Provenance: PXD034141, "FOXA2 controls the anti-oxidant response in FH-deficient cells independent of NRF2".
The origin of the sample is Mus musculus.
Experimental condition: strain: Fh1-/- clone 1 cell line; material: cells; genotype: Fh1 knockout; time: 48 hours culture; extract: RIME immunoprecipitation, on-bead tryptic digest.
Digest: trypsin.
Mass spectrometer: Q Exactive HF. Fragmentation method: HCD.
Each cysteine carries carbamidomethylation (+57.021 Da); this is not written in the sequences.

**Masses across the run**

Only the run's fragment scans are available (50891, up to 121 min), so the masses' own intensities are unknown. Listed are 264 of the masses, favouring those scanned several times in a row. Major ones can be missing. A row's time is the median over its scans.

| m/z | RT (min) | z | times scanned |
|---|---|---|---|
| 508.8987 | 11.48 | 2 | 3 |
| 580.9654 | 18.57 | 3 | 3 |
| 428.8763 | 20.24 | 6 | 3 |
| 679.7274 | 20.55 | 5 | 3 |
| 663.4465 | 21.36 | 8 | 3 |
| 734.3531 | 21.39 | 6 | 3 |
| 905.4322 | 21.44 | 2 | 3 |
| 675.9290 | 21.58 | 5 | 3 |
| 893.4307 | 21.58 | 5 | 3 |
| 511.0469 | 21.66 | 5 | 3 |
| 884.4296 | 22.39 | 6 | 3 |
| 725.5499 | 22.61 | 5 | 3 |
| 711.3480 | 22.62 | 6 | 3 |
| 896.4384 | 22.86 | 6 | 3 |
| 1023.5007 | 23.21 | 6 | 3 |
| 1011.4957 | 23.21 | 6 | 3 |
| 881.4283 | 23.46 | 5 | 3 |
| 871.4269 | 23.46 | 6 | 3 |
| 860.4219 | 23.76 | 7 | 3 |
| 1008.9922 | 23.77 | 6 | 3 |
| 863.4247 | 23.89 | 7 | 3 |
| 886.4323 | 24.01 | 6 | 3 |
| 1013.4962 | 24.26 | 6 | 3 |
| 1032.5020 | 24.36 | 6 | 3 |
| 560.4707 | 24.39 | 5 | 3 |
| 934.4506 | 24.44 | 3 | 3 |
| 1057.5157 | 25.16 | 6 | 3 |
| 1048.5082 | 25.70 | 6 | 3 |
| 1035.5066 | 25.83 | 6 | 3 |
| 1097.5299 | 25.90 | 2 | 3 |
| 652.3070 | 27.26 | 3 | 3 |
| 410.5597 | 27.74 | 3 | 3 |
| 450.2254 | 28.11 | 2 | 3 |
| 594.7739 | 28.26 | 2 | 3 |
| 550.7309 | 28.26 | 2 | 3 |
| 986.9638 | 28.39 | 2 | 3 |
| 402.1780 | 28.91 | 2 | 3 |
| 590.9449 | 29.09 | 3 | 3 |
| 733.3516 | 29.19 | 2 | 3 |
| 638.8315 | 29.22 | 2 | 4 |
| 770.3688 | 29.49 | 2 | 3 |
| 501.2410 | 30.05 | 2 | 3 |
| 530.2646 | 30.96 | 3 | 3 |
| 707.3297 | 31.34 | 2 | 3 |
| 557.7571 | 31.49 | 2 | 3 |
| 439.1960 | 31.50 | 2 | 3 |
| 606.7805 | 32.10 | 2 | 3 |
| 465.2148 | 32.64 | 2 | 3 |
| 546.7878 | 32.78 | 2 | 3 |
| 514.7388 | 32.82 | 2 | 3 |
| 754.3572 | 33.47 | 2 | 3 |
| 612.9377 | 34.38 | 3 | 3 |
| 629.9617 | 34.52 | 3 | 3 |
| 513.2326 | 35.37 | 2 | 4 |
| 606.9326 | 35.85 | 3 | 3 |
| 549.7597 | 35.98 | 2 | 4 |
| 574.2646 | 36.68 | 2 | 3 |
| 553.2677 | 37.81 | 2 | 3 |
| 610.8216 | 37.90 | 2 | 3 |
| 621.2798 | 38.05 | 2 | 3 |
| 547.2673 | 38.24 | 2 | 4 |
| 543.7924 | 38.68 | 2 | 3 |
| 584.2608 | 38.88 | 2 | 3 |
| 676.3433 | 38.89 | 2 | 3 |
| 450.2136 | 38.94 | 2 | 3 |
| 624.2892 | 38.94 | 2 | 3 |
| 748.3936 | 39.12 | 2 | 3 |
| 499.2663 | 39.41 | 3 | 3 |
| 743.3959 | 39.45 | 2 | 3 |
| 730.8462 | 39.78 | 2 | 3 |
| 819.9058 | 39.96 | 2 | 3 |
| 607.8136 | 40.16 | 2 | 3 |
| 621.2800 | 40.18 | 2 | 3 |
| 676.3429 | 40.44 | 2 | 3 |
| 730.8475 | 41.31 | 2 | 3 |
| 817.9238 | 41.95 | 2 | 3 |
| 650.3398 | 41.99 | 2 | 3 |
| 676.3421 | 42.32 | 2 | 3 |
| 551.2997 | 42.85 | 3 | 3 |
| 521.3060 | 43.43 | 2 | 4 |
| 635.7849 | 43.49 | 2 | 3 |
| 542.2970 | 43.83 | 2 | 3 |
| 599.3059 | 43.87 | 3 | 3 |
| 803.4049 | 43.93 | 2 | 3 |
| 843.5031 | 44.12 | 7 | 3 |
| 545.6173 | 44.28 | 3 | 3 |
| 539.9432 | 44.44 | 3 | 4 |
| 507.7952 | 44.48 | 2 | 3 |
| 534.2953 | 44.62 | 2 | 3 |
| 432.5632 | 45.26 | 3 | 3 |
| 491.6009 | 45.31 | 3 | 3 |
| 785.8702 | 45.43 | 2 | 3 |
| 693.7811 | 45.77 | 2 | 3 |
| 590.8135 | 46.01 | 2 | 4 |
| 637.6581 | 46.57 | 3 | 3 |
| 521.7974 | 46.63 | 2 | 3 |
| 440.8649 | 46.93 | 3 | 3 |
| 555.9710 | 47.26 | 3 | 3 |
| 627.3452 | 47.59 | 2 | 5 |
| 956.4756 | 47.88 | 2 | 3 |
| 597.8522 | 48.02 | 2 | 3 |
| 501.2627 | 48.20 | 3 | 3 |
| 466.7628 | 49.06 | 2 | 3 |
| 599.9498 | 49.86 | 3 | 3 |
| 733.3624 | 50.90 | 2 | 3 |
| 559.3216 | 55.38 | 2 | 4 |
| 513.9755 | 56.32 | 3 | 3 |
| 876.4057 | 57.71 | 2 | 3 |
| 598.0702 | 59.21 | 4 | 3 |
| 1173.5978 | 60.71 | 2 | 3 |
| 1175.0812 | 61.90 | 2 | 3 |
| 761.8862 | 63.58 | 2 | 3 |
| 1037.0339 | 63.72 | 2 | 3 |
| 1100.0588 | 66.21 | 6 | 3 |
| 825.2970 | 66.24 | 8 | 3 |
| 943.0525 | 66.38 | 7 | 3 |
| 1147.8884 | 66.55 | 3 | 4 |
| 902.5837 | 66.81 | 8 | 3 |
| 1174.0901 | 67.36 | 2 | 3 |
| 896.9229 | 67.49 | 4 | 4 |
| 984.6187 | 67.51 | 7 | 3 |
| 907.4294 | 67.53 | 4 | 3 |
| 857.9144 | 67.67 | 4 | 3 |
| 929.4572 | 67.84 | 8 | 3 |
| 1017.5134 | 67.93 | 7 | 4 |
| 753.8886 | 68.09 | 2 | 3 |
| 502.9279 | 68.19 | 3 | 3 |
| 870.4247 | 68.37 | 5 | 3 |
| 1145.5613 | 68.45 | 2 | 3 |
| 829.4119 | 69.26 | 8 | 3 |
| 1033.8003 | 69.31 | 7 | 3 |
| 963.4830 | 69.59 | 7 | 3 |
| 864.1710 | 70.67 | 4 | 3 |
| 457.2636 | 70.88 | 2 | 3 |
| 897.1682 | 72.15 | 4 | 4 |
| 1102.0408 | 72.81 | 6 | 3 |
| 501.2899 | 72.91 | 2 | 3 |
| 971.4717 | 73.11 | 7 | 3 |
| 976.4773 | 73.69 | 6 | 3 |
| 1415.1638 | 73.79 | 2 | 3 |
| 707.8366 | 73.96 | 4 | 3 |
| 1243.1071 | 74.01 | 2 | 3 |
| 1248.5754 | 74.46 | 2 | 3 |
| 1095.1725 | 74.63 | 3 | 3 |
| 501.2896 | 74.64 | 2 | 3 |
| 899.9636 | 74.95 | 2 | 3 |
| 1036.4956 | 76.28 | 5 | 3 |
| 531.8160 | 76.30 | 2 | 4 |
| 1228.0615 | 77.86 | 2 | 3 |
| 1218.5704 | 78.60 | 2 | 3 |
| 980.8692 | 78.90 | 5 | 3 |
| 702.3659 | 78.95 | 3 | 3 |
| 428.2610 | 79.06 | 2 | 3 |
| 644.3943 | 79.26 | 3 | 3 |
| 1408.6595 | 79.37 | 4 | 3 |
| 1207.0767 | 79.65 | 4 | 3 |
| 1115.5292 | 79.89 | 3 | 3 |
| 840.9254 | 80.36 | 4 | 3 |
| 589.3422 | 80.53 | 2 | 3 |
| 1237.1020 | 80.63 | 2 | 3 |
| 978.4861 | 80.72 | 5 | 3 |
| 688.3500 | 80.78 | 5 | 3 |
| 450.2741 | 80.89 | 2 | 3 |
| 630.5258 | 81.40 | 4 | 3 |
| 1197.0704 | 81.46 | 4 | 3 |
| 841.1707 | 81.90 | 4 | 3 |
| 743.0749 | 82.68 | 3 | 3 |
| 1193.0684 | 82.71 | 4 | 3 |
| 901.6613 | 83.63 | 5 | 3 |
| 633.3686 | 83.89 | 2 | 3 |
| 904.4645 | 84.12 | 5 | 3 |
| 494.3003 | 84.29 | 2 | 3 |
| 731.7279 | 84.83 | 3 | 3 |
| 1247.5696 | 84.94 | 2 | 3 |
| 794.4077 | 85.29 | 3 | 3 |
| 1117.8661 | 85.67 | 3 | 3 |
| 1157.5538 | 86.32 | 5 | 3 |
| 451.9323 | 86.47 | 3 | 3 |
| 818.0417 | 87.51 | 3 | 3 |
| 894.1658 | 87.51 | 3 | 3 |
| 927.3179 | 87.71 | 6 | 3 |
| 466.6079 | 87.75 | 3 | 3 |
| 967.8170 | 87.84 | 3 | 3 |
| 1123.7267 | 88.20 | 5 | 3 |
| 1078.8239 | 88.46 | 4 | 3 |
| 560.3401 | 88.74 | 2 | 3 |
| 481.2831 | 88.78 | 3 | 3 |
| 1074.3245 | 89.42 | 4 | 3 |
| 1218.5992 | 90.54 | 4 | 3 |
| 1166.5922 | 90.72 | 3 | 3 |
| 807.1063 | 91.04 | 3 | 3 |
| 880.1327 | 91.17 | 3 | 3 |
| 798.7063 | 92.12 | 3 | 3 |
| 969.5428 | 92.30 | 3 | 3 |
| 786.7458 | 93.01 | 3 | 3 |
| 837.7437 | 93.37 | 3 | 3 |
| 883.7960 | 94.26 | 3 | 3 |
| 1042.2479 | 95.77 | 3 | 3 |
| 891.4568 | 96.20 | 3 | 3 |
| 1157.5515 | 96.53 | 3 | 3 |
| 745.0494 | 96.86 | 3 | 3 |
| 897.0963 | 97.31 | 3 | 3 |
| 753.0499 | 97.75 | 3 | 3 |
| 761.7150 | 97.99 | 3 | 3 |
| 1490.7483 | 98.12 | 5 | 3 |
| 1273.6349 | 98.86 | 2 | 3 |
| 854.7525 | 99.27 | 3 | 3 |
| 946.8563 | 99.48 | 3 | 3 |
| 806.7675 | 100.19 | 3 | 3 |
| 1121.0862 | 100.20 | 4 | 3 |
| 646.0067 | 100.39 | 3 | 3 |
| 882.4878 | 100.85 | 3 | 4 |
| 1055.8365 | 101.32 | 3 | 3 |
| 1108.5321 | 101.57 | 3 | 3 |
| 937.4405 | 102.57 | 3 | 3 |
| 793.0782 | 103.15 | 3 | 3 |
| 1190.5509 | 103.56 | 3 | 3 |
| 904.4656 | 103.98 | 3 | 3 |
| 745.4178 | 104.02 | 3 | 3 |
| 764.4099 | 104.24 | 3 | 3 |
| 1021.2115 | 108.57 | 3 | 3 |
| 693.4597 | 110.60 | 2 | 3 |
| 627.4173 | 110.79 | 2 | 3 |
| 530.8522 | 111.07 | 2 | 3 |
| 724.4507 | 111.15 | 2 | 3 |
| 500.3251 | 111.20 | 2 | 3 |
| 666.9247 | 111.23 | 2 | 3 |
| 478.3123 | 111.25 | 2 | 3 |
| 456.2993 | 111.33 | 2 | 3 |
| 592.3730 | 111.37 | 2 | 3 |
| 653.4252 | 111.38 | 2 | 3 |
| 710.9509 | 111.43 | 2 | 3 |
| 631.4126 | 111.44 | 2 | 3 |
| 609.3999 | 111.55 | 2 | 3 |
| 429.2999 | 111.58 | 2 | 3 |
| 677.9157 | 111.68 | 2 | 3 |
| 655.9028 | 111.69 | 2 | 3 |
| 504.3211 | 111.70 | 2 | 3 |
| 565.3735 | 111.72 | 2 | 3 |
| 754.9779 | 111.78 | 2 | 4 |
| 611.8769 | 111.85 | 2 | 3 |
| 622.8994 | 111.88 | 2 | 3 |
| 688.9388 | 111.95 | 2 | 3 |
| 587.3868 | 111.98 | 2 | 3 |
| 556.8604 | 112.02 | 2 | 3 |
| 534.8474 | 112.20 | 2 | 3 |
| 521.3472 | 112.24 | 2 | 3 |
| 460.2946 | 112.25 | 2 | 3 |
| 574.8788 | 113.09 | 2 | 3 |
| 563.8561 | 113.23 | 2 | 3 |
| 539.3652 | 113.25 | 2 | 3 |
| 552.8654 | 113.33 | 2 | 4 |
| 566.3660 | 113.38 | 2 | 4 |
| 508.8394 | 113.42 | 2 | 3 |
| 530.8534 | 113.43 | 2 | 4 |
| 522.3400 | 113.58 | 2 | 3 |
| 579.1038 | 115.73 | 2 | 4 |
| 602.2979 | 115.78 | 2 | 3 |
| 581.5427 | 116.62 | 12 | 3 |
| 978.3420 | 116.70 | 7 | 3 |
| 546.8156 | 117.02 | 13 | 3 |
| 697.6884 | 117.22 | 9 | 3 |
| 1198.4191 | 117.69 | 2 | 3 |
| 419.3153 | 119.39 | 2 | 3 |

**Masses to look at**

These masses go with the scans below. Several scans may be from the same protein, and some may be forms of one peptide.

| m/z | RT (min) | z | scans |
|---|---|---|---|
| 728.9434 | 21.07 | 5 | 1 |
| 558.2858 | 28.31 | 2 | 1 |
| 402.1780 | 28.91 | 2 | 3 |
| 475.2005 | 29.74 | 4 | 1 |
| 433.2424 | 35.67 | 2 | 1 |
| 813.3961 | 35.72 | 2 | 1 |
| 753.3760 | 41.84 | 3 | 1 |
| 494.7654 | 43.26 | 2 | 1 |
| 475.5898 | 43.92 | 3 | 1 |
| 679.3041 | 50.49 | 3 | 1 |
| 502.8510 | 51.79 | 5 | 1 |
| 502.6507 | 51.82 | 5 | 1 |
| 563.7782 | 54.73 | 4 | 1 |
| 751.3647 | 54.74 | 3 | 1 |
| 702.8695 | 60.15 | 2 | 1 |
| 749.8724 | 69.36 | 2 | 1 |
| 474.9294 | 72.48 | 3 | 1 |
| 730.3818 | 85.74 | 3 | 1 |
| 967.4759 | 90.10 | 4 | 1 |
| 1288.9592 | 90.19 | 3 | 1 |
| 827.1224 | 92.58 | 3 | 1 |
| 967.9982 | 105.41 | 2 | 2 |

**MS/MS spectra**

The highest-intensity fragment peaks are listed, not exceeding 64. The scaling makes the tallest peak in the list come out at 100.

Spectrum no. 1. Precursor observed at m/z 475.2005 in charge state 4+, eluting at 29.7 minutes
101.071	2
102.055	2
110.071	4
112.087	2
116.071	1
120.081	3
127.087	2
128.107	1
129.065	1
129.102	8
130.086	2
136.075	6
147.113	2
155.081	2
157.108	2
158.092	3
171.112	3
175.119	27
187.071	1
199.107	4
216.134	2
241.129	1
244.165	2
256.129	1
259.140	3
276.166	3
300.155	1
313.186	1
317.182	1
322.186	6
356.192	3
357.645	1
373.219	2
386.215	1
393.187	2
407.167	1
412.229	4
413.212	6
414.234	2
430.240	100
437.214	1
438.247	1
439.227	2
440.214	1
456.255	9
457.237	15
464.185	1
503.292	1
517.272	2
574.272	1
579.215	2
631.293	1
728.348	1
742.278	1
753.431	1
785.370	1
Ions assigned:
m/z 101.071: Q immonium
m/z 102.055: E immonium
m/z 110.071: H immonium
m/z 112.087: R-NH3 immonium
m/z 120.081: F immonium
m/z 136.075: Y immonium
m/z 157.108: y1-H2O
m/z 158.092: y1-NH3
m/z 175.119: y1
m/z 322.186: y2
m/z 393.187: y7(2+)
m/z 407.167: b4
m/z 437.214: y3
m/z 464.185: b5
m/z 574.272: y4
m/z 579.215: b6
m/z 631.293: y5
m/z 728.348: y6
m/z 742.278: b7
m/z 785.370: y7
Hits:
1. DGPHGDYQGGEGPGHDFR (almost certain, 99%)

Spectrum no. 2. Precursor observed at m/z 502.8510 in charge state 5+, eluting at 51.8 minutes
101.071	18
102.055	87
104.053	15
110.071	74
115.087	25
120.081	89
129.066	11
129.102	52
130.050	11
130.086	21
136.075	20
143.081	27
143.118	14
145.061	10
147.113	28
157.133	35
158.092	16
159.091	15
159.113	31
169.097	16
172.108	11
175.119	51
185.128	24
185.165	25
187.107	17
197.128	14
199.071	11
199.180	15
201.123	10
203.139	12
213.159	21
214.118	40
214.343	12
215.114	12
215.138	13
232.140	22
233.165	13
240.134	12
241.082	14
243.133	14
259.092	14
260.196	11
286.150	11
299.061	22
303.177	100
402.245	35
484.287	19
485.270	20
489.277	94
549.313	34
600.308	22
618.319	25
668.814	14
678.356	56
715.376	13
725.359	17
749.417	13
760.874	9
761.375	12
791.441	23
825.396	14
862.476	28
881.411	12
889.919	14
Ions assigned:
m/z 101.071: Q immonium
m/z 102.055: a1
m/z 110.071: H immonium
m/z 158.092: y1-NH3
m/z 175.119: y1
m/z 215.114: y2-NH3
m/z 232.140: y2
m/z 240.134: b2-H2O
m/z 286.150: y3-NH3
m/z 303.177: y3
m/z 402.245: y4
m/z 489.277: y5
m/z 600.308: y6-H2O
m/z 618.319: y6
m/z 668.814: b11(2+)
m/z 725.359: b12(2+)
m/z 760.874: b13(2+)
m/z 761.375: b13(2+) iso1
m/z 825.396: b14(2+)
m/z 881.411: b15-NH3(2+)
m/z 889.919: b15(2+)
Hits:
1. EKHEAEVQRDNLAEELESVAGR as its M+1 isotope (almost certain, 99%)

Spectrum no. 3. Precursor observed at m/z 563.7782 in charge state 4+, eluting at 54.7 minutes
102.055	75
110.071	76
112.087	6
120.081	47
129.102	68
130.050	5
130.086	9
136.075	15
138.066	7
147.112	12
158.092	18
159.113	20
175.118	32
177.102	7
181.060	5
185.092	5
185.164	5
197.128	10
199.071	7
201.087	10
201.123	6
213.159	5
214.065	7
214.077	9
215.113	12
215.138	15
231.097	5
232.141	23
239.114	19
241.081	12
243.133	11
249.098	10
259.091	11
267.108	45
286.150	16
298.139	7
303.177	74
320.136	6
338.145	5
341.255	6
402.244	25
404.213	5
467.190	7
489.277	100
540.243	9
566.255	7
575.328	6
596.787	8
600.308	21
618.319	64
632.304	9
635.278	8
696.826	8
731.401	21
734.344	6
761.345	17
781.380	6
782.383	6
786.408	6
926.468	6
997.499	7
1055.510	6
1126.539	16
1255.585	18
Ions assigned:
m/z 102.055: E immonium
m/z 110.071: H immonium
m/z 112.087: R-NH3 immonium
m/z 158.092: y1-NH3
m/z 175.118: y1
m/z 201.087: internal-EA
m/z 215.113: y2-NH3
m/z 215.138: internal-EL-CO
m/z 231.097: internal-EE-CO
m/z 232.141: y2
m/z 239.114: a2
m/z 241.081: internal-EE-H2O
m/z 243.133: internal-EL
m/z 249.098: b2-H2O
m/z 259.091: internal-EE
m/z 267.108: b2
m/z 286.150: y3-NH3
m/z 303.177: y3
m/z 320.136: b3-H2O
m/z 338.145: b3
m/z 402.244: y4
m/z 467.190: b4
m/z 489.277: y5
m/z 540.243: b9(2+)
m/z 566.255: b5
m/z 596.787: b10(2+)
m/z 600.308: y6-H2O
m/z 618.319: y6
m/z 632.304: b11(2+)
m/z 696.826: b12(2+)
m/z 731.401: y7
m/z 761.345: b13(2+)
m/z 1126.539: parent(2+)
Hits:
1. HEAEVQRDNLAEELESVAGR (almost certain, 99%)

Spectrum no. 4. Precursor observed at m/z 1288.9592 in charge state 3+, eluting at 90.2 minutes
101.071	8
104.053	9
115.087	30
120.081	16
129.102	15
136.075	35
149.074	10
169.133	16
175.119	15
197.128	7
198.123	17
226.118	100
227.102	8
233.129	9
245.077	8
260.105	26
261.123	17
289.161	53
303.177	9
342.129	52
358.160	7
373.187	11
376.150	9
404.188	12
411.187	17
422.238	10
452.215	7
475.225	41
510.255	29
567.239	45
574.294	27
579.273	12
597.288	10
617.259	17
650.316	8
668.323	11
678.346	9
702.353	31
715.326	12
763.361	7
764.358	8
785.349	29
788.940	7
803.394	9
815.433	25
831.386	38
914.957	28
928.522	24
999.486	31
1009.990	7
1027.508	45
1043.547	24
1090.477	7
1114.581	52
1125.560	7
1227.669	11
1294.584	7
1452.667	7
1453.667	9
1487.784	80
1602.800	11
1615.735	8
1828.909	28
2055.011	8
Ions assigned:
m/z 101.071: Q immonium
m/z 104.053: M immonium
m/z 136.075: Y immonium
m/z 169.133: internal-PV-CO
m/z 175.119: y1
m/z 197.128: internal-PV
m/z 198.123: internal-PQ-CO
m/z 226.118: internal-PQ
m/z 227.102: internal-EP
m/z 233.129: internal-YP-CO
m/z 245.077: internal-DE
m/z 260.105: b2
m/z 261.123: internal-YP
m/z 289.161: y2
m/z 342.129: internal-DEP
m/z 358.160: internal-IDE
m/z 373.187: b3
m/z 376.150: internal-DPY
m/z 404.188: y3
m/z 411.187: internal-PPSE
m/z 422.238: internal-PVPQ
m/z 452.215: internal-PQPE
m/z 475.225: y4
m/z 510.255: internal-PPSEV
m/z 567.239: internal-PQPED
m/z 574.294: y5
m/z 579.273: internal-PAPPSE
m/z 597.288: internal-PPSEVS
m/z 617.259: b5
m/z 702.353: y6
m/z 715.326: internal-PEDPYI
m/z 785.349: b7
m/z 815.433: y7
m/z 914.957: y16(2+)
m/z 928.522: y8
m/z 1027.508: y18(2+)
m/z 1043.547: y9
m/z 1114.581: y10
m/z 1125.560: y20(2+)
m/z 1227.669: y11
m/z 1294.584: b12
m/z 1452.667: b14
m/z 1453.667: b14 iso1
m/z 1487.784: y13
m/z 1602.800: y14
m/z 1615.735: b15
m/z 1828.909: y16
Hits:
1. MQIDEPAPPSEVSAYPVPQPEDPYIADLLQVADNR (almost certain, 99%)

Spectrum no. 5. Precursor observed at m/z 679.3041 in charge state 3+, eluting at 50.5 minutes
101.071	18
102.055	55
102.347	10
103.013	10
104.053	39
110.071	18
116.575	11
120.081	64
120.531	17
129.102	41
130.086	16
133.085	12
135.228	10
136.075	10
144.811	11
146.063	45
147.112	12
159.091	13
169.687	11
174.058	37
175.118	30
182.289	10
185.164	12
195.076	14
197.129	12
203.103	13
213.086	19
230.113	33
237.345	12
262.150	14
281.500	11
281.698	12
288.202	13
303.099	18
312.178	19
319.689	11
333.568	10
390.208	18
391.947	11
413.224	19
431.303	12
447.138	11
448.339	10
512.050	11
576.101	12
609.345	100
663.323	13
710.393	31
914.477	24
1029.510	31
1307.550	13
Ions assigned:
m/z 101.071: Q immonium
m/z 102.055: E immonium
m/z 104.053: M immonium
m/z 110.071: H immonium
m/z 120.081: F immonium
m/z 146.063: a1
m/z 174.058: b1
m/z 175.118: y1
m/z 197.129: internal-PV
m/z 230.113: internal-TQ
m/z 303.099: b2
m/z 312.178: y2
m/z 413.224: y3
m/z 609.345: y5
m/z 710.393: y6
m/z 914.477: y8
m/z 1029.510: y9
Hits:
1. [+42.0106]-METQSTGTEDGFTPVTHR (almost certain, 99%)

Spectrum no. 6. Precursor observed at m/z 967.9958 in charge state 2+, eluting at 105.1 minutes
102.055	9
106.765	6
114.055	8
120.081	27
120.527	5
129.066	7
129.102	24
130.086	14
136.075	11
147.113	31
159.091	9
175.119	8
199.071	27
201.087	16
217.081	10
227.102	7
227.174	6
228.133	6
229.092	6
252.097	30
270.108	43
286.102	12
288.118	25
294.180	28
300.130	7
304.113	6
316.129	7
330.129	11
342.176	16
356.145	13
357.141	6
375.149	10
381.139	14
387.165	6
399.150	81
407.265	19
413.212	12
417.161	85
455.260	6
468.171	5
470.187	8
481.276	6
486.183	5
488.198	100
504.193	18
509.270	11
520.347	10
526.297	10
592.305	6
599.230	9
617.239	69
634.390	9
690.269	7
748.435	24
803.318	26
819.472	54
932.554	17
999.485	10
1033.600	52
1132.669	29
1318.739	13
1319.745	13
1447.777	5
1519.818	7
Ions assigned:
m/z 102.055: E immonium
m/z 114.055: b1
m/z 120.081: F immonium
m/z 129.102: y1-H2O
m/z 130.086: y1-NH3
m/z 147.113: y1
m/z 159.091: W immonium
m/z 199.071: internal-SE-H2O
m/z 201.087: b2
m/z 217.081: internal-SE
m/z 227.174: internal-LL
m/z 228.133: internal-NL
m/z 229.092: internal-NN
m/z 270.108: b3-H2O
m/z 286.102: internal-SSE-H2O
m/z 288.118: b3
m/z 294.180: y2
m/z 300.130: internal-ANN
m/z 304.113: internal-SSE
m/z 316.129: internal-EW
m/z 330.129: internal-EAE
m/z 342.176: internal-NNL
m/z 375.149: internal-SSEA
m/z 387.165: internal-AEW
m/z 399.150: b4-H2O
m/z 407.265: y3
m/z 413.212: internal-IANN
m/z 417.161: b4
m/z 455.260: internal-NNLL
m/z 470.187: b5-H2O
m/z 488.198: b5
m/z 520.347: y4
m/z 599.230: b6-H2O
m/z 617.239: b6
m/z 634.390: y5
m/z 748.435: y6
m/z 803.318: b7
m/z 819.472: y7
m/z 932.554: y8
m/z 1033.600: y9
m/z 1132.669: y10
m/z 1318.739: y11
m/z 1319.745: y11 iso1
m/z 1447.777: y12
Hits:
1. [+42.0106]-ASSEAEWVTIANNLLFK (almost certain, 99%)

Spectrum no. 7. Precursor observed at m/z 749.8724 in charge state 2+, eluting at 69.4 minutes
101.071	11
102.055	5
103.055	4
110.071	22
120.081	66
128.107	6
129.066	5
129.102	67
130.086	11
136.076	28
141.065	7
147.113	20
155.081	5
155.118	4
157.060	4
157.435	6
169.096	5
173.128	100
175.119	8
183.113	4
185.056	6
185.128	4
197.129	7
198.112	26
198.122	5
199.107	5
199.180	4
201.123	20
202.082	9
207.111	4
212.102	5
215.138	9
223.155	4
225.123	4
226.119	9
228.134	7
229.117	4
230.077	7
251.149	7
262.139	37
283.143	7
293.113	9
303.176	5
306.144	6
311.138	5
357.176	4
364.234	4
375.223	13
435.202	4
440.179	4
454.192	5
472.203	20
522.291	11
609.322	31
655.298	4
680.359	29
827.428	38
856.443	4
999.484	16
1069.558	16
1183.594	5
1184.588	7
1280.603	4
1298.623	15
Ions assigned:
m/z 120.081: F immonium
m/z 129.102: y1-H2O
m/z 130.086: y1-NH3
m/z 147.113: y1
m/z 173.128: a2
m/z 183.113: b2-H2O
m/z 201.123: b2
m/z 202.082: internal-ND-CO
m/z 228.134: internal-LN
m/z 229.117: internal-ID
m/z 230.077: internal-ND
m/z 262.139: y2
m/z 306.144: internal-FAS
m/z 375.223: y3
m/z 472.203: internal-NDK[+114.0317]
m/z 522.291: y4
m/z 609.322: y5
m/z 655.298: b5-NH3
m/z 680.359: y6
m/z 827.428: y7
m/z 1069.558: y8
m/z 1184.588: y9
m/z 1280.603: y10-H2O
m/z 1298.623: y10
Hits:
1. SLNDK[+114.0317]FASFIDK (highly likely, 90%)

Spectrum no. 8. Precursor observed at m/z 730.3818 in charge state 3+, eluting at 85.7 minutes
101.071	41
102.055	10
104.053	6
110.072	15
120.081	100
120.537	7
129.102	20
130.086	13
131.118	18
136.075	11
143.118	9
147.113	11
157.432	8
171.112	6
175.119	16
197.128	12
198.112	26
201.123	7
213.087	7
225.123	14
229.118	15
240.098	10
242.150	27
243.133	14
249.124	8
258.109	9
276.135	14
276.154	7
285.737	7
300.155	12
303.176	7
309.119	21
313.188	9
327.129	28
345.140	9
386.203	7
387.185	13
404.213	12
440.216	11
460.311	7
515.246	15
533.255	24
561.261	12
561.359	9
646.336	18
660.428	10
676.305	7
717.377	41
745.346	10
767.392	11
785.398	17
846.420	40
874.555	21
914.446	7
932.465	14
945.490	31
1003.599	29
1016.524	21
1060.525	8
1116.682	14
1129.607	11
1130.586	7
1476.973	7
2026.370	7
Ions assigned:
m/z 101.071: Q immonium
m/z 102.055: E immonium
m/z 120.081: F immonium
m/z 129.102: y1-H2O
m/z 130.086: y1-NH3
m/z 143.118: internal-AV-CO
m/z 147.113: y1
m/z 171.112: internal-AV
m/z 201.123: internal-VE-CO
m/z 225.123: b2-NH3
m/z 229.118: internal-VE
m/z 240.098: internal-EQ-H2O
m/z 242.150: b2
m/z 243.133: internal-LE
m/z 258.109: internal-EQ
m/z 276.135: internal-FQ
m/z 276.154: y2
m/z 300.155: internal-AVE
m/z 313.188: b3
m/z 386.203: y3-H2O
m/z 387.185: y3-NH3
m/z 404.213: y3
m/z 515.246: y4-H2O
m/z 533.255: y4
m/z 646.336: y5
m/z 717.377: y6
m/z 767.392: b6-H2O
m/z 785.398: b6
m/z 846.420: y7
m/z 932.465: b7
m/z 945.490: y8
m/z 1016.524: y9
m/z 1060.525: b8
m/z 1129.607: y10
Hits:
1. LQATEK[+114.0317]FQLAVEALEQEK (highly likely, 90%)

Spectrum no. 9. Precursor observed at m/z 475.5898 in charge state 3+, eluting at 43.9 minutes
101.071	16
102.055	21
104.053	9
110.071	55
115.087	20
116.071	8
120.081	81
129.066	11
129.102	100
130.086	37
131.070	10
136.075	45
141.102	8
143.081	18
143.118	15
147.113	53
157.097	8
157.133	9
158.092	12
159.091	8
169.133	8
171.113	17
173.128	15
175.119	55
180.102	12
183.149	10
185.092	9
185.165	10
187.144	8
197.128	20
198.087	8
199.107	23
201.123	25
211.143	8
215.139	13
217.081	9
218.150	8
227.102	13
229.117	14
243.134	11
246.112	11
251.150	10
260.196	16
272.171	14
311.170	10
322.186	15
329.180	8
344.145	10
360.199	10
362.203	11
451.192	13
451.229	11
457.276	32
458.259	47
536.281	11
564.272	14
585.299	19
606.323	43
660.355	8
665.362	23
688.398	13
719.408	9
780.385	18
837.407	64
Ions assigned:
m/z 101.071: Q immonium
m/z 102.055: E immonium
m/z 110.071: H immonium
m/z 115.087: a2
m/z 120.081: F immonium
m/z 129.102: y1-H2O
m/z 130.086: y1-NH3
m/z 143.081: b2
m/z 147.113: y1
m/z 362.203: y3
m/z 451.192: internal-PSEH
m/z 585.299: y10(2+)
m/z 606.323: y5
m/z 719.408: y6
Hits:
1. AAIPSEHLPFSQK (almost certain, 99%)
Another precursor seems to contribute: IGDTIEFR (2+), giving b2 171.113, y1 175.119, y2 322.186, y3 451.229, y5 665.362, y6 780.385, y7 837.407

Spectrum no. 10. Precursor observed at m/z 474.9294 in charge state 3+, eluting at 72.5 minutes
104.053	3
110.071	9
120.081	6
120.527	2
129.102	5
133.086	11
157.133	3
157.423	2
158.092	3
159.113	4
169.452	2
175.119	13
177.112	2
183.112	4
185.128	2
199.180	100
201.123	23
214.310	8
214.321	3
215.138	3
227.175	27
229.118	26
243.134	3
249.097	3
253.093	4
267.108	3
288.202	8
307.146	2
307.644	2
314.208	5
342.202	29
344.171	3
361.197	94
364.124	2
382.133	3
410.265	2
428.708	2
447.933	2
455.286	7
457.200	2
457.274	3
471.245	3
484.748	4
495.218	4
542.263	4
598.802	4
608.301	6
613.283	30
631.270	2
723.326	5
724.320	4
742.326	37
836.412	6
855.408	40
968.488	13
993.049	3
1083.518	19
Ions assigned:
m/z 110.071: H immonium
m/z 158.092: y1-NH3
m/z 175.119: y1
m/z 199.180: a2
m/z 201.123: internal-LD-CO
m/z 215.138: internal-LE-CO
m/z 227.175: b2
m/z 229.118: internal-LD
m/z 243.134: internal-LE
m/z 249.097: internal-EH-H2O
m/z 253.093: internal-HD
m/z 267.108: internal-EH
m/z 307.146: y4(2+)
m/z 342.202: internal-LLD
m/z 344.171: y2-NH3
m/z 361.197: y2
m/z 364.124: internal-EHD-H2O
m/z 382.133: internal-EHD
m/z 455.286: b4
m/z 471.245: internal-DILE
m/z 484.748: y7(2+)
m/z 495.218: internal-LEHD
m/z 542.263: y8(2+)
m/z 598.802: y9(2+)
m/z 613.283: y4
m/z 724.320: y5-H2O
m/z 742.326: y5
m/z 855.408: y6
m/z 968.488: y7
m/z 1083.518: y8
Hits:
1. ILLDILEHDWR (almost certain, 99%)

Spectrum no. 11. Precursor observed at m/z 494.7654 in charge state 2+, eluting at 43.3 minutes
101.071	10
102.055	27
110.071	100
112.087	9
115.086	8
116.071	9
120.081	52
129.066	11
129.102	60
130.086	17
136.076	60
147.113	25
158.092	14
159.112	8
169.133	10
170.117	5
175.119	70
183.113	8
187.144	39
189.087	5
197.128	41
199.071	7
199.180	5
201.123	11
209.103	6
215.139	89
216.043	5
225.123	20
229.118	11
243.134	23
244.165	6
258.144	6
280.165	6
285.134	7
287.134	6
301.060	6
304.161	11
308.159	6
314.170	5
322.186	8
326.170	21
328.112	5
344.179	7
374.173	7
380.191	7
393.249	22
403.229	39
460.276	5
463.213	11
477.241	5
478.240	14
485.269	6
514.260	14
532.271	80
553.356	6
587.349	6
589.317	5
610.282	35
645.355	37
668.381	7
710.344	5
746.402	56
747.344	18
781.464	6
Ions assigned:
m/z 102.055: a1
m/z 112.087: R-NH3 immonium
m/z 158.092: y1-NH3
m/z 175.119: y1
m/z 201.123: internal-EV-CO
m/z 215.139: a2
m/z 225.123: b2-H2O
m/z 229.118: internal-EV
m/z 243.134: b2
m/z 287.134: y2-NH3
m/z 304.161: y2
m/z 326.170: b3-H2O
m/z 344.179: b3
m/z 403.229: y3
m/z 514.260: y4-H2O
m/z 532.271: y4
m/z 645.355: y5
m/z 746.402: y6
Hits:
1. ELTLEVER (highly likely, 90%)

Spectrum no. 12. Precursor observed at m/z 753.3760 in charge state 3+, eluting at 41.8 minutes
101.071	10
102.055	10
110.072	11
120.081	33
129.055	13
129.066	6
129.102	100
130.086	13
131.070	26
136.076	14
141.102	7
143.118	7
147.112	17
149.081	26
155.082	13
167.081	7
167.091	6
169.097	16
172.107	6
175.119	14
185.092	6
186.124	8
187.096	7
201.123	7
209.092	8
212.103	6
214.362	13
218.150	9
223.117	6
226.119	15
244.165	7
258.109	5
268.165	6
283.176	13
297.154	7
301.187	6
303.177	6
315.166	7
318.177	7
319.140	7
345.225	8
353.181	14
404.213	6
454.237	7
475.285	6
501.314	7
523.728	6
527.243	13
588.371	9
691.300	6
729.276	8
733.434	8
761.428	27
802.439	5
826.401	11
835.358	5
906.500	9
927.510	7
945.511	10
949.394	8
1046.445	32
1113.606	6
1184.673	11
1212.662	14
Ions assigned:
m/z 102.055: E immonium
m/z 129.102: y1-H2O
m/z 130.086: y1-NH3
m/z 147.112: y1
m/z 212.103: internal-PGG
m/z 268.165: internal-PAV
m/z 318.177: y3
m/z 353.181: internal-PSPA
m/z 454.237: b4
m/z 523.728: y12(2+)
m/z 691.300: y7
m/z 733.434: a7
m/z 761.428: b7
m/z 835.358: y9
m/z 927.510: b9-H2O
m/z 945.511: b9
m/z 949.394: y11
m/z 1046.445: y12
m/z 1113.606: b11
m/z 1184.673: a12
m/z 1212.662: b12
Hits:
1. RPAEPPLPSPAVPGGGSGSNN[+0.9840]GNK (more likely than not, 80%)
2. RPAEPPLPSPAVPGGGSGSN[+0.9840]NGNK (less likely, 5%)
The site of the modification is ambiguous.

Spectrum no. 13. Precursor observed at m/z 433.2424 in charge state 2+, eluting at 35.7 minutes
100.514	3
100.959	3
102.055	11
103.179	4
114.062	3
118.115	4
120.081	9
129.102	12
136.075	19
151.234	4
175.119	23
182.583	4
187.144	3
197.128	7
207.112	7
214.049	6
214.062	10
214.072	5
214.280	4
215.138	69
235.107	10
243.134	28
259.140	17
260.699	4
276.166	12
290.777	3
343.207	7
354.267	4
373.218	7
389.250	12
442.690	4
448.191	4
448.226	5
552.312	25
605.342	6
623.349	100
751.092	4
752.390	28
Ions assigned:
m/z 102.055: E immonium
m/z 136.075: Y immonium
m/z 175.119: y1
m/z 207.112: internal-AY-CO
m/z 215.138: a2
m/z 235.107: internal-AY
m/z 243.134: b2
m/z 259.140: y2-NH3
m/z 276.166: y2
m/z 389.250: y3
m/z 552.312: y4
m/z 605.342: y5-H2O
m/z 623.349: y5
m/z 752.390: y6
Hits:
1. LEAYLTR (almost certain, 99%)

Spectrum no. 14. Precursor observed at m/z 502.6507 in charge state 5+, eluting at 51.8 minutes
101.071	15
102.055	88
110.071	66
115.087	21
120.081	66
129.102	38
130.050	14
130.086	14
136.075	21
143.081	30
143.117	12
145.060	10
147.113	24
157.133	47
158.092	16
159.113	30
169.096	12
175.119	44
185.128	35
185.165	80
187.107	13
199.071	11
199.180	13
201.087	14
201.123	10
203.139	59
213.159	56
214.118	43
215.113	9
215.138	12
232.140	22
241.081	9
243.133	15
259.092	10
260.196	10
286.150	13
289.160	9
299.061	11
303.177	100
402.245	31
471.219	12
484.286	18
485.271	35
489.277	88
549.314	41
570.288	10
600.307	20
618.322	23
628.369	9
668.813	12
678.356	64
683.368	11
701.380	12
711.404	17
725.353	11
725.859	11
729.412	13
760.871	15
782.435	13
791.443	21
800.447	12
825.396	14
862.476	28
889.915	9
Against scan 3, the neutral mass is about 257.13 Da heavier. Recurring here: that scan's y1, y2, y3, y4, y5 and y6. Moved by the same mass, divided by the ion's charge: scan 3's b9(2+) to 668.813 (b11(2+) here), b10(2+) to 725.353 (b12(2+) here), b11(2+) to 760.871 (b13(2+) here), b12(2+) to 825.396 (b14(2+) here), b13(2+) to 889.915 (b15(2+) here).
Ions assigned:
m/z 101.071: Q immonium
m/z 102.055: a1
m/z 110.071: H immonium
m/z 158.092: y1-NH3
m/z 175.119: y1
m/z 215.113: y2-NH3
m/z 232.140: y2
m/z 286.150: y3-NH3
m/z 303.177: y3
m/z 402.245: y4
m/z 489.277: y5
m/z 600.307: y6-H2O
m/z 618.322: y6
m/z 668.813: b11(2+)
m/z 725.353: b12(2+)
m/z 725.859: b12(2+) iso1
m/z 760.871: b13(2+)
m/z 825.396: b14(2+)
m/z 889.915: b15(2+)
Hits:
1. EKHEAEVQRDNLAEELESVAGR (almost certain, 99%)

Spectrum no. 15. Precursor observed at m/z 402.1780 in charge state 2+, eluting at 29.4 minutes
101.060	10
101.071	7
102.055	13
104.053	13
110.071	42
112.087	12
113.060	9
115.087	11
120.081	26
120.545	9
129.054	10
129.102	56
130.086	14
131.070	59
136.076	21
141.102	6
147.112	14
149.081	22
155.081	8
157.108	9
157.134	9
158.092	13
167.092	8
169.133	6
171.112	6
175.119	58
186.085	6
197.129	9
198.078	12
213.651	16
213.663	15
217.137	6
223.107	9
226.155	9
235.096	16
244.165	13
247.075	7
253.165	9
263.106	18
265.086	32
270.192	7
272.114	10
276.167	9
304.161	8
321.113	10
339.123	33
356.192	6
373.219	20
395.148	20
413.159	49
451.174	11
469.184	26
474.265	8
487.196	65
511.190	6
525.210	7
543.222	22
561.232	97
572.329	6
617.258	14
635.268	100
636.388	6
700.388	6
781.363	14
Ions assigned:
m/z 102.055: E immonium
m/z 112.087: R-NH3 immonium
m/z 141.102: a2
m/z 157.108: y1-H2O
m/z 158.092: y1-NH3
m/z 175.119: y1
m/z 304.161: y2
m/z 395.148: b4-H2O
m/z 413.159: b4
m/z 617.258: y5-H2O
m/z 635.268: y5
Hits:
1. APEDSER (highly likely, 95%)

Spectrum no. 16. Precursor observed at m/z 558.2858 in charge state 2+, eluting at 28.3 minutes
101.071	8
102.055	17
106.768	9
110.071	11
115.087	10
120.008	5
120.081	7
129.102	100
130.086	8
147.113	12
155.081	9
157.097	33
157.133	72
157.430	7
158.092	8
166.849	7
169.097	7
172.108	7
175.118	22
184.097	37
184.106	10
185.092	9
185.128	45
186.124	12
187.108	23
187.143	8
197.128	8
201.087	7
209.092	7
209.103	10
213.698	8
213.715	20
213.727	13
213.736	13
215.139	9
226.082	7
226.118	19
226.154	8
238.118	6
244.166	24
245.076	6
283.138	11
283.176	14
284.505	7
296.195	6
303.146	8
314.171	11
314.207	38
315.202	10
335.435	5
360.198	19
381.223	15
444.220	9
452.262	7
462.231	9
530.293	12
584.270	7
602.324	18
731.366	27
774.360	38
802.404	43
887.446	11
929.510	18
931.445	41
Ions assigned:
m/z 102.055: E immonium
m/z 157.133: a2
m/z 158.092: y1-NH3
m/z 175.118: y1
m/z 185.128: b2
m/z 314.171: b3
m/z 360.198: y3
m/z 462.231: b8-H2O(2+)
m/z 602.324: y4
m/z 731.366: y5
m/z 802.404: y6
m/z 931.445: y7
Hits:
1. ALEAEK[+114.0317]NAR (highly likely, 90%)

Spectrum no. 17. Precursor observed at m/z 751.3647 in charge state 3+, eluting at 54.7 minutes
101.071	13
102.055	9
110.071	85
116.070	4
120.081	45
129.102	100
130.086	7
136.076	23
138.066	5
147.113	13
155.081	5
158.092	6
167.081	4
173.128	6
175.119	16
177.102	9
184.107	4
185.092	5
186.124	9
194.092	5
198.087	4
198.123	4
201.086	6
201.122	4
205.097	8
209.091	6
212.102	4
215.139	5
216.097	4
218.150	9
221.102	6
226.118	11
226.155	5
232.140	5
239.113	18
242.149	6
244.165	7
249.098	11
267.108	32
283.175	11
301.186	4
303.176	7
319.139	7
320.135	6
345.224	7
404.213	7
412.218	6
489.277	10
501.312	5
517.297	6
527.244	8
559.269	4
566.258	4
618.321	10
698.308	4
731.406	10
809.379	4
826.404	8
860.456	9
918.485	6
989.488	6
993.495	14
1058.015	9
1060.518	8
The same neutral mass as scan 3, at another charge and at about the same time. Recurring here: scan 3's b2, b5, y1, y2, y3, y5, y6 and y7.
Ions assigned:
m/z 101.071: Q immonium
m/z 102.055: E immonium
m/z 110.071: H immonium
m/z 158.092: y1-NH3
m/z 175.119: y1
m/z 232.140: y2
m/z 239.113: a2
m/z 249.098: b2-H2O
m/z 267.108: b2
m/z 303.176: y3
m/z 320.135: b3-H2O
m/z 489.277: y5
m/z 566.258: b5
m/z 618.321: y6
m/z 731.406: y7
m/z 809.379: b14-NH3(2+)
m/z 860.456: y8
m/z 989.488: y9
m/z 993.495: y18(2+)
m/z 1058.015: y19(2+)
m/z 1060.518: y10
Hits:
1. HEAEVQRDNLAEELESVAGR (almost certain, 99%)

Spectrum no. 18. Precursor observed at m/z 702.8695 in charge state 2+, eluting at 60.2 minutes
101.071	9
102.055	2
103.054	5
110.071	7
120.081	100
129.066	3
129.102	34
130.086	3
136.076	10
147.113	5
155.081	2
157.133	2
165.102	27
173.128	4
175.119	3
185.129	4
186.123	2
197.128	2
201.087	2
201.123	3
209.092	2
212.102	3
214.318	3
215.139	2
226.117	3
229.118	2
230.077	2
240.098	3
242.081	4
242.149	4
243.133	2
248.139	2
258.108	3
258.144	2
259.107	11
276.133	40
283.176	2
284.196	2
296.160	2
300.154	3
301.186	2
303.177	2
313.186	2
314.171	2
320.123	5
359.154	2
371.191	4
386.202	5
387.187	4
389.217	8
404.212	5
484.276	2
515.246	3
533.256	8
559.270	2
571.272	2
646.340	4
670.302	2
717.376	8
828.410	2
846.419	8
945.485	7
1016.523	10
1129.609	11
Against scan 8, this peptide measures about 784.40 Da lighter. The peaks in common include that scan's y1, y3, y4, y5, y6, y7, y8 and y9. Shifted by that mass: that scan's b8 to 276.133 (b2 here).
Ions assigned:
m/z 101.071: Q immonium
m/z 102.055: E immonium
m/z 120.081: F immonium
m/z 129.102: y1-H2O
m/z 130.086: y1-NH3
m/z 147.113: y1
m/z 157.133: internal-LA-CO
m/z 185.129: internal-LA
m/z 201.087: internal-EA
m/z 201.123: internal-VE-CO
m/z 215.139: internal-LE-CO
m/z 229.118: internal-VE
m/z 240.098: internal-EQ-H2O
m/z 242.149: internal-QL
m/z 243.133: internal-LE
m/z 248.139: a2
m/z 258.108: internal-EQ
m/z 258.144: y2-H2O
m/z 259.107: b2-NH3
m/z 276.133: b2
m/z 284.196: internal-LAV
m/z 296.160: internal-EAL-H2O
m/z 300.154: internal-AVE
m/z 313.186: internal-QLA
m/z 314.171: internal-EAL
m/z 371.191: internal-LEQ
m/z 386.202: y3-H2O
m/z 387.187: y3-NH3
m/z 389.217: b3
m/z 404.212: y3
m/z 515.246: y4-H2O
m/z 533.256: y4
m/z 646.340: y5
m/z 717.376: y6
m/z 828.410: y7-H2O
m/z 846.419: y7
m/z 945.485: y8
m/z 1016.523: y9
Hits:
1. FQLAVEALEQEK (almost certain, 99%)

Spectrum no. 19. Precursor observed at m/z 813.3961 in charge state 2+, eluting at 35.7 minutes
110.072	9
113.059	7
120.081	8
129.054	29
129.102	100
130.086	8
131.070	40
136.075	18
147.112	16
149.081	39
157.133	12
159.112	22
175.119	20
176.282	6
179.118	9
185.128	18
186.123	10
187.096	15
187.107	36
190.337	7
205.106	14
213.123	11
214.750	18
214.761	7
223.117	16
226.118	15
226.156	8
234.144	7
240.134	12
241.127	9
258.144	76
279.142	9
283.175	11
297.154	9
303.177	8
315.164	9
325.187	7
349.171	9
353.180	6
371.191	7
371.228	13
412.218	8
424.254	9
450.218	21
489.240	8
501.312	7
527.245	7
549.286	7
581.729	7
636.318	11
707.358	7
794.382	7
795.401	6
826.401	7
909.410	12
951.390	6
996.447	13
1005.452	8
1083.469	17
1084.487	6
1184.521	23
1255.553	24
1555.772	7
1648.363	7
Ions assigned:
m/z 129.102: y1-H2O
m/z 130.086: y1-NH3
m/z 147.112: y1
m/z 159.112: a2
m/z 187.107: b2
m/z 234.144: y2
m/z 240.134: b3-H2O
m/z 258.144: b3
m/z 349.171: y3
m/z 371.228: b4
m/z 424.254: b5-H2O
m/z 450.218: y4
m/z 549.286: y5
m/z 636.318: y6
m/z 707.358: y7
m/z 794.382: y8
m/z 909.410: y9
m/z 996.447: y10
m/z 1083.469: y11
m/z 1184.521: y12
m/z 1255.553: y13
Hits:
1. SVALATSSDSASVTDSK (almost certain, 99%)

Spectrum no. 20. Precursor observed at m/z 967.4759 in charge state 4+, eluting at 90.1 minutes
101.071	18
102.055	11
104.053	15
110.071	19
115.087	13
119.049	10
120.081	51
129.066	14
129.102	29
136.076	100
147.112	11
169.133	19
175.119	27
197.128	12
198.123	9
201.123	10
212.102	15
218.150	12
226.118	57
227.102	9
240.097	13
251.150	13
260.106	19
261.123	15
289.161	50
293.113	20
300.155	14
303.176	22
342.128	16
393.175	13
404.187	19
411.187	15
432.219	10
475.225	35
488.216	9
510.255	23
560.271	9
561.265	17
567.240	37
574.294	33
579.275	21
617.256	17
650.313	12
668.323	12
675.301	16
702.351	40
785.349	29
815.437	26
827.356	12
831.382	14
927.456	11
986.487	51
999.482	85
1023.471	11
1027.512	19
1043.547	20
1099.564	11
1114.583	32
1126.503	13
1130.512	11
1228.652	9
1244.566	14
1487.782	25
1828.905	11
Ions assigned:
m/z 101.071: Q immonium
m/z 102.055: E immonium
m/z 104.053: M immonium
m/z 136.076: Y immonium
m/z 175.119: y1
m/z 260.106: b2
m/z 289.161: y2
m/z 300.155: internal-IAD
m/z 342.128: internal-DEP
m/z 404.187: y3
m/z 411.187: internal-PPSE
m/z 475.225: y4
m/z 488.216: b4
m/z 510.255: internal-PPSEV
m/z 560.271: internal-PYIAD
m/z 567.240: internal-PQPED
m/z 574.294: y5
m/z 579.275: internal-PAPPSE
m/z 617.256: b5
m/z 702.351: y6
m/z 785.349: b7
m/z 815.437: y7
m/z 1027.512: y18(2+)
m/z 1043.547: y9
m/z 1114.583: y10
m/z 1487.782: y13
m/z 1828.905: y16
Hits:
1. MQIDEPAPPSEVSAYPVPQPEDPYIADLLQVADNR as its M+2 isotope (highly likely, 90%)

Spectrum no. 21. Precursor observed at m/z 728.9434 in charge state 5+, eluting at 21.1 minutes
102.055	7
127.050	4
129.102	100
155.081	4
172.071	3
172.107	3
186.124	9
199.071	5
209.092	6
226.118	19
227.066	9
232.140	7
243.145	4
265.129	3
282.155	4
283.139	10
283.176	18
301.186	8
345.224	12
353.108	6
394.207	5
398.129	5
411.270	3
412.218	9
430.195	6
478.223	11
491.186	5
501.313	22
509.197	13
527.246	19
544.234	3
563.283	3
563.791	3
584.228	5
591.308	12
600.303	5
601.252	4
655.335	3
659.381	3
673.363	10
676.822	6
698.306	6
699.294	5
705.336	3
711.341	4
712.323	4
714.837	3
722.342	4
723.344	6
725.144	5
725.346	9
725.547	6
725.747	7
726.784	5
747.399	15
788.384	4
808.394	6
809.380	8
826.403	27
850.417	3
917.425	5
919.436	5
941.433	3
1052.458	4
Ions assigned: none
Hits: not identified

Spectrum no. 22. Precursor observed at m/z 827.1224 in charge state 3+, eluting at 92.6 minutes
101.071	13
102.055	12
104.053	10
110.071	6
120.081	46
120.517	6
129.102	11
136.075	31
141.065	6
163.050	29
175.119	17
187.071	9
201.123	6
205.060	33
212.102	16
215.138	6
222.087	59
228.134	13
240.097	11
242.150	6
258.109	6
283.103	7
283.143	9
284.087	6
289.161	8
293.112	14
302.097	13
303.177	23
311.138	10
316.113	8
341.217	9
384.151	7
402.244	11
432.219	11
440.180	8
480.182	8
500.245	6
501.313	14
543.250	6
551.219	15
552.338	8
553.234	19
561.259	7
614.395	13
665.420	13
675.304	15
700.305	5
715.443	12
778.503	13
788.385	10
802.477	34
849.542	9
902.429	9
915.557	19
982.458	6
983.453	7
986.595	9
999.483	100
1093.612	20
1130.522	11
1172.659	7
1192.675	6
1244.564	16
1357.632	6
Ions assigned:
m/z 102.055: E immonium
m/z 175.119: y1
m/z 215.138: a1
m/z 240.097: internal-GEA-H2O
m/z 258.109: internal-GEA
m/z 284.087: internal-DGE-H2O
m/z 289.161: y2
m/z 302.097: internal-DGE
m/z 316.113: internal-AED
m/z 402.244: y3
m/z 501.313: y4
m/z 552.338: b4
m/z 614.395: y5
m/z 665.420: b5
m/z 715.443: y6
m/z 778.503: b6
m/z 802.477: y7
m/z 849.542: b7
m/z 915.557: y8
m/z 986.595: y9
m/z 1093.612: b9
m/z 1172.659: y11
m/z 1192.675: b10
Hits:
1. K[+114.0317]PLVIIAEDVDGEALSTLVLNR (more likely than not, 70%)

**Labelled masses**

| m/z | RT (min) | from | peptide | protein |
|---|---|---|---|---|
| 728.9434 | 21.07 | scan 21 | unknown | - |
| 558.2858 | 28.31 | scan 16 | ALEAEK[+114.0317]NAR | Nes |
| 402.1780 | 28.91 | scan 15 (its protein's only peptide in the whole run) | APEDSER | Chd2 (rests on one peptide) |
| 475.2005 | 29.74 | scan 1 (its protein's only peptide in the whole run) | DGPHGDYQGGEGPGHDFR | Rbm6 (rests on one peptide) |
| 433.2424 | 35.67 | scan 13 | LEAYLTR | Nes |
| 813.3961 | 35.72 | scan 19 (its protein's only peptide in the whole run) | SVALATSSDSASVTDSK | Ttf1 (rests on one peptide) |
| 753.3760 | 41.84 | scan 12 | RPAEPPLPSPAVPGGGSGSNN[+0.9840]GNK (site uncertain) | Raver1 |
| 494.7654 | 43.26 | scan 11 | ELTLEVER | Cep135 |
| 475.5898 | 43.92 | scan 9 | AAIPSEHLPFSQK | Cep95 |
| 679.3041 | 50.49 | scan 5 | [+42.0106]-METQSTGTEDGFTPVTHR | Pno1 |
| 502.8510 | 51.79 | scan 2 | EKHEAEVQRDNLAEELESVAGR as its M+1 isotope | Nes |
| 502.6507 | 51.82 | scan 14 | EKHEAEVQRDNLAEELESVAGR | Nes |
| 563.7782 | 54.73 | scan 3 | HEAEVQRDNLAEELESVAGR | Nes |
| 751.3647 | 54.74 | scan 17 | HEAEVQRDNLAEELESVAGR | Nes |
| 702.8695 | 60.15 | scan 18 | FQLAVEALEQEK | Nes |
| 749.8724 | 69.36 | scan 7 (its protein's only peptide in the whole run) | SLNDK[+114.0317]FASFIDK | Krt1 (or a close relative), a contaminant (rests on one peptide) |
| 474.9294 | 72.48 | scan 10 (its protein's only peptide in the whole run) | ILLDILEHDWR | Card10 (rests on one peptide) |
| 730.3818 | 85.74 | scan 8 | LQATEK[+114.0317]FQLAVEALEQEK | Nes |
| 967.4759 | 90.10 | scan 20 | MQIDEPAPPSEVSAYPVPQPEDPYIADLLQVADNR as its M+2 isotope | Cep135 |
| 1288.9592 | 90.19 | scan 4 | MQIDEPAPPSEVSAYPVPQPEDPYIADLLQVADNR | Cep135 |
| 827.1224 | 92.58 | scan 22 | K[+114.0317]PLVIIAEDVDGEALSTLVLNR (uncertain) | Hspd1, if the peptide is right |
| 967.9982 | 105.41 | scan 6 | [+42.0106]-ASSEAEWVTIANNLLFK | Cep95 |

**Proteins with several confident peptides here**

- Scans 2, 3, 8, 13, 14, 16, 17 and 18: 6 peptides of Nestin (Nes, Q6P5H2). These scans cover residues 19-25, 73-94, 115-123 and 255-272 of its 1864 residues.
- Scans 4, 11 and 20: 2 peptides of Centrosomal protein of 135 kDa (Cep135, Q6P5D4). These scans cover residues 171-205 and 419-426 of its 1140 residues.
- Scans 6 and 9: 2 peptides of Centrosomal protein of 95 kDa (Cep95, Q8BVV7). These scans cover residues 2-18 and 344-356 of its 827 residues.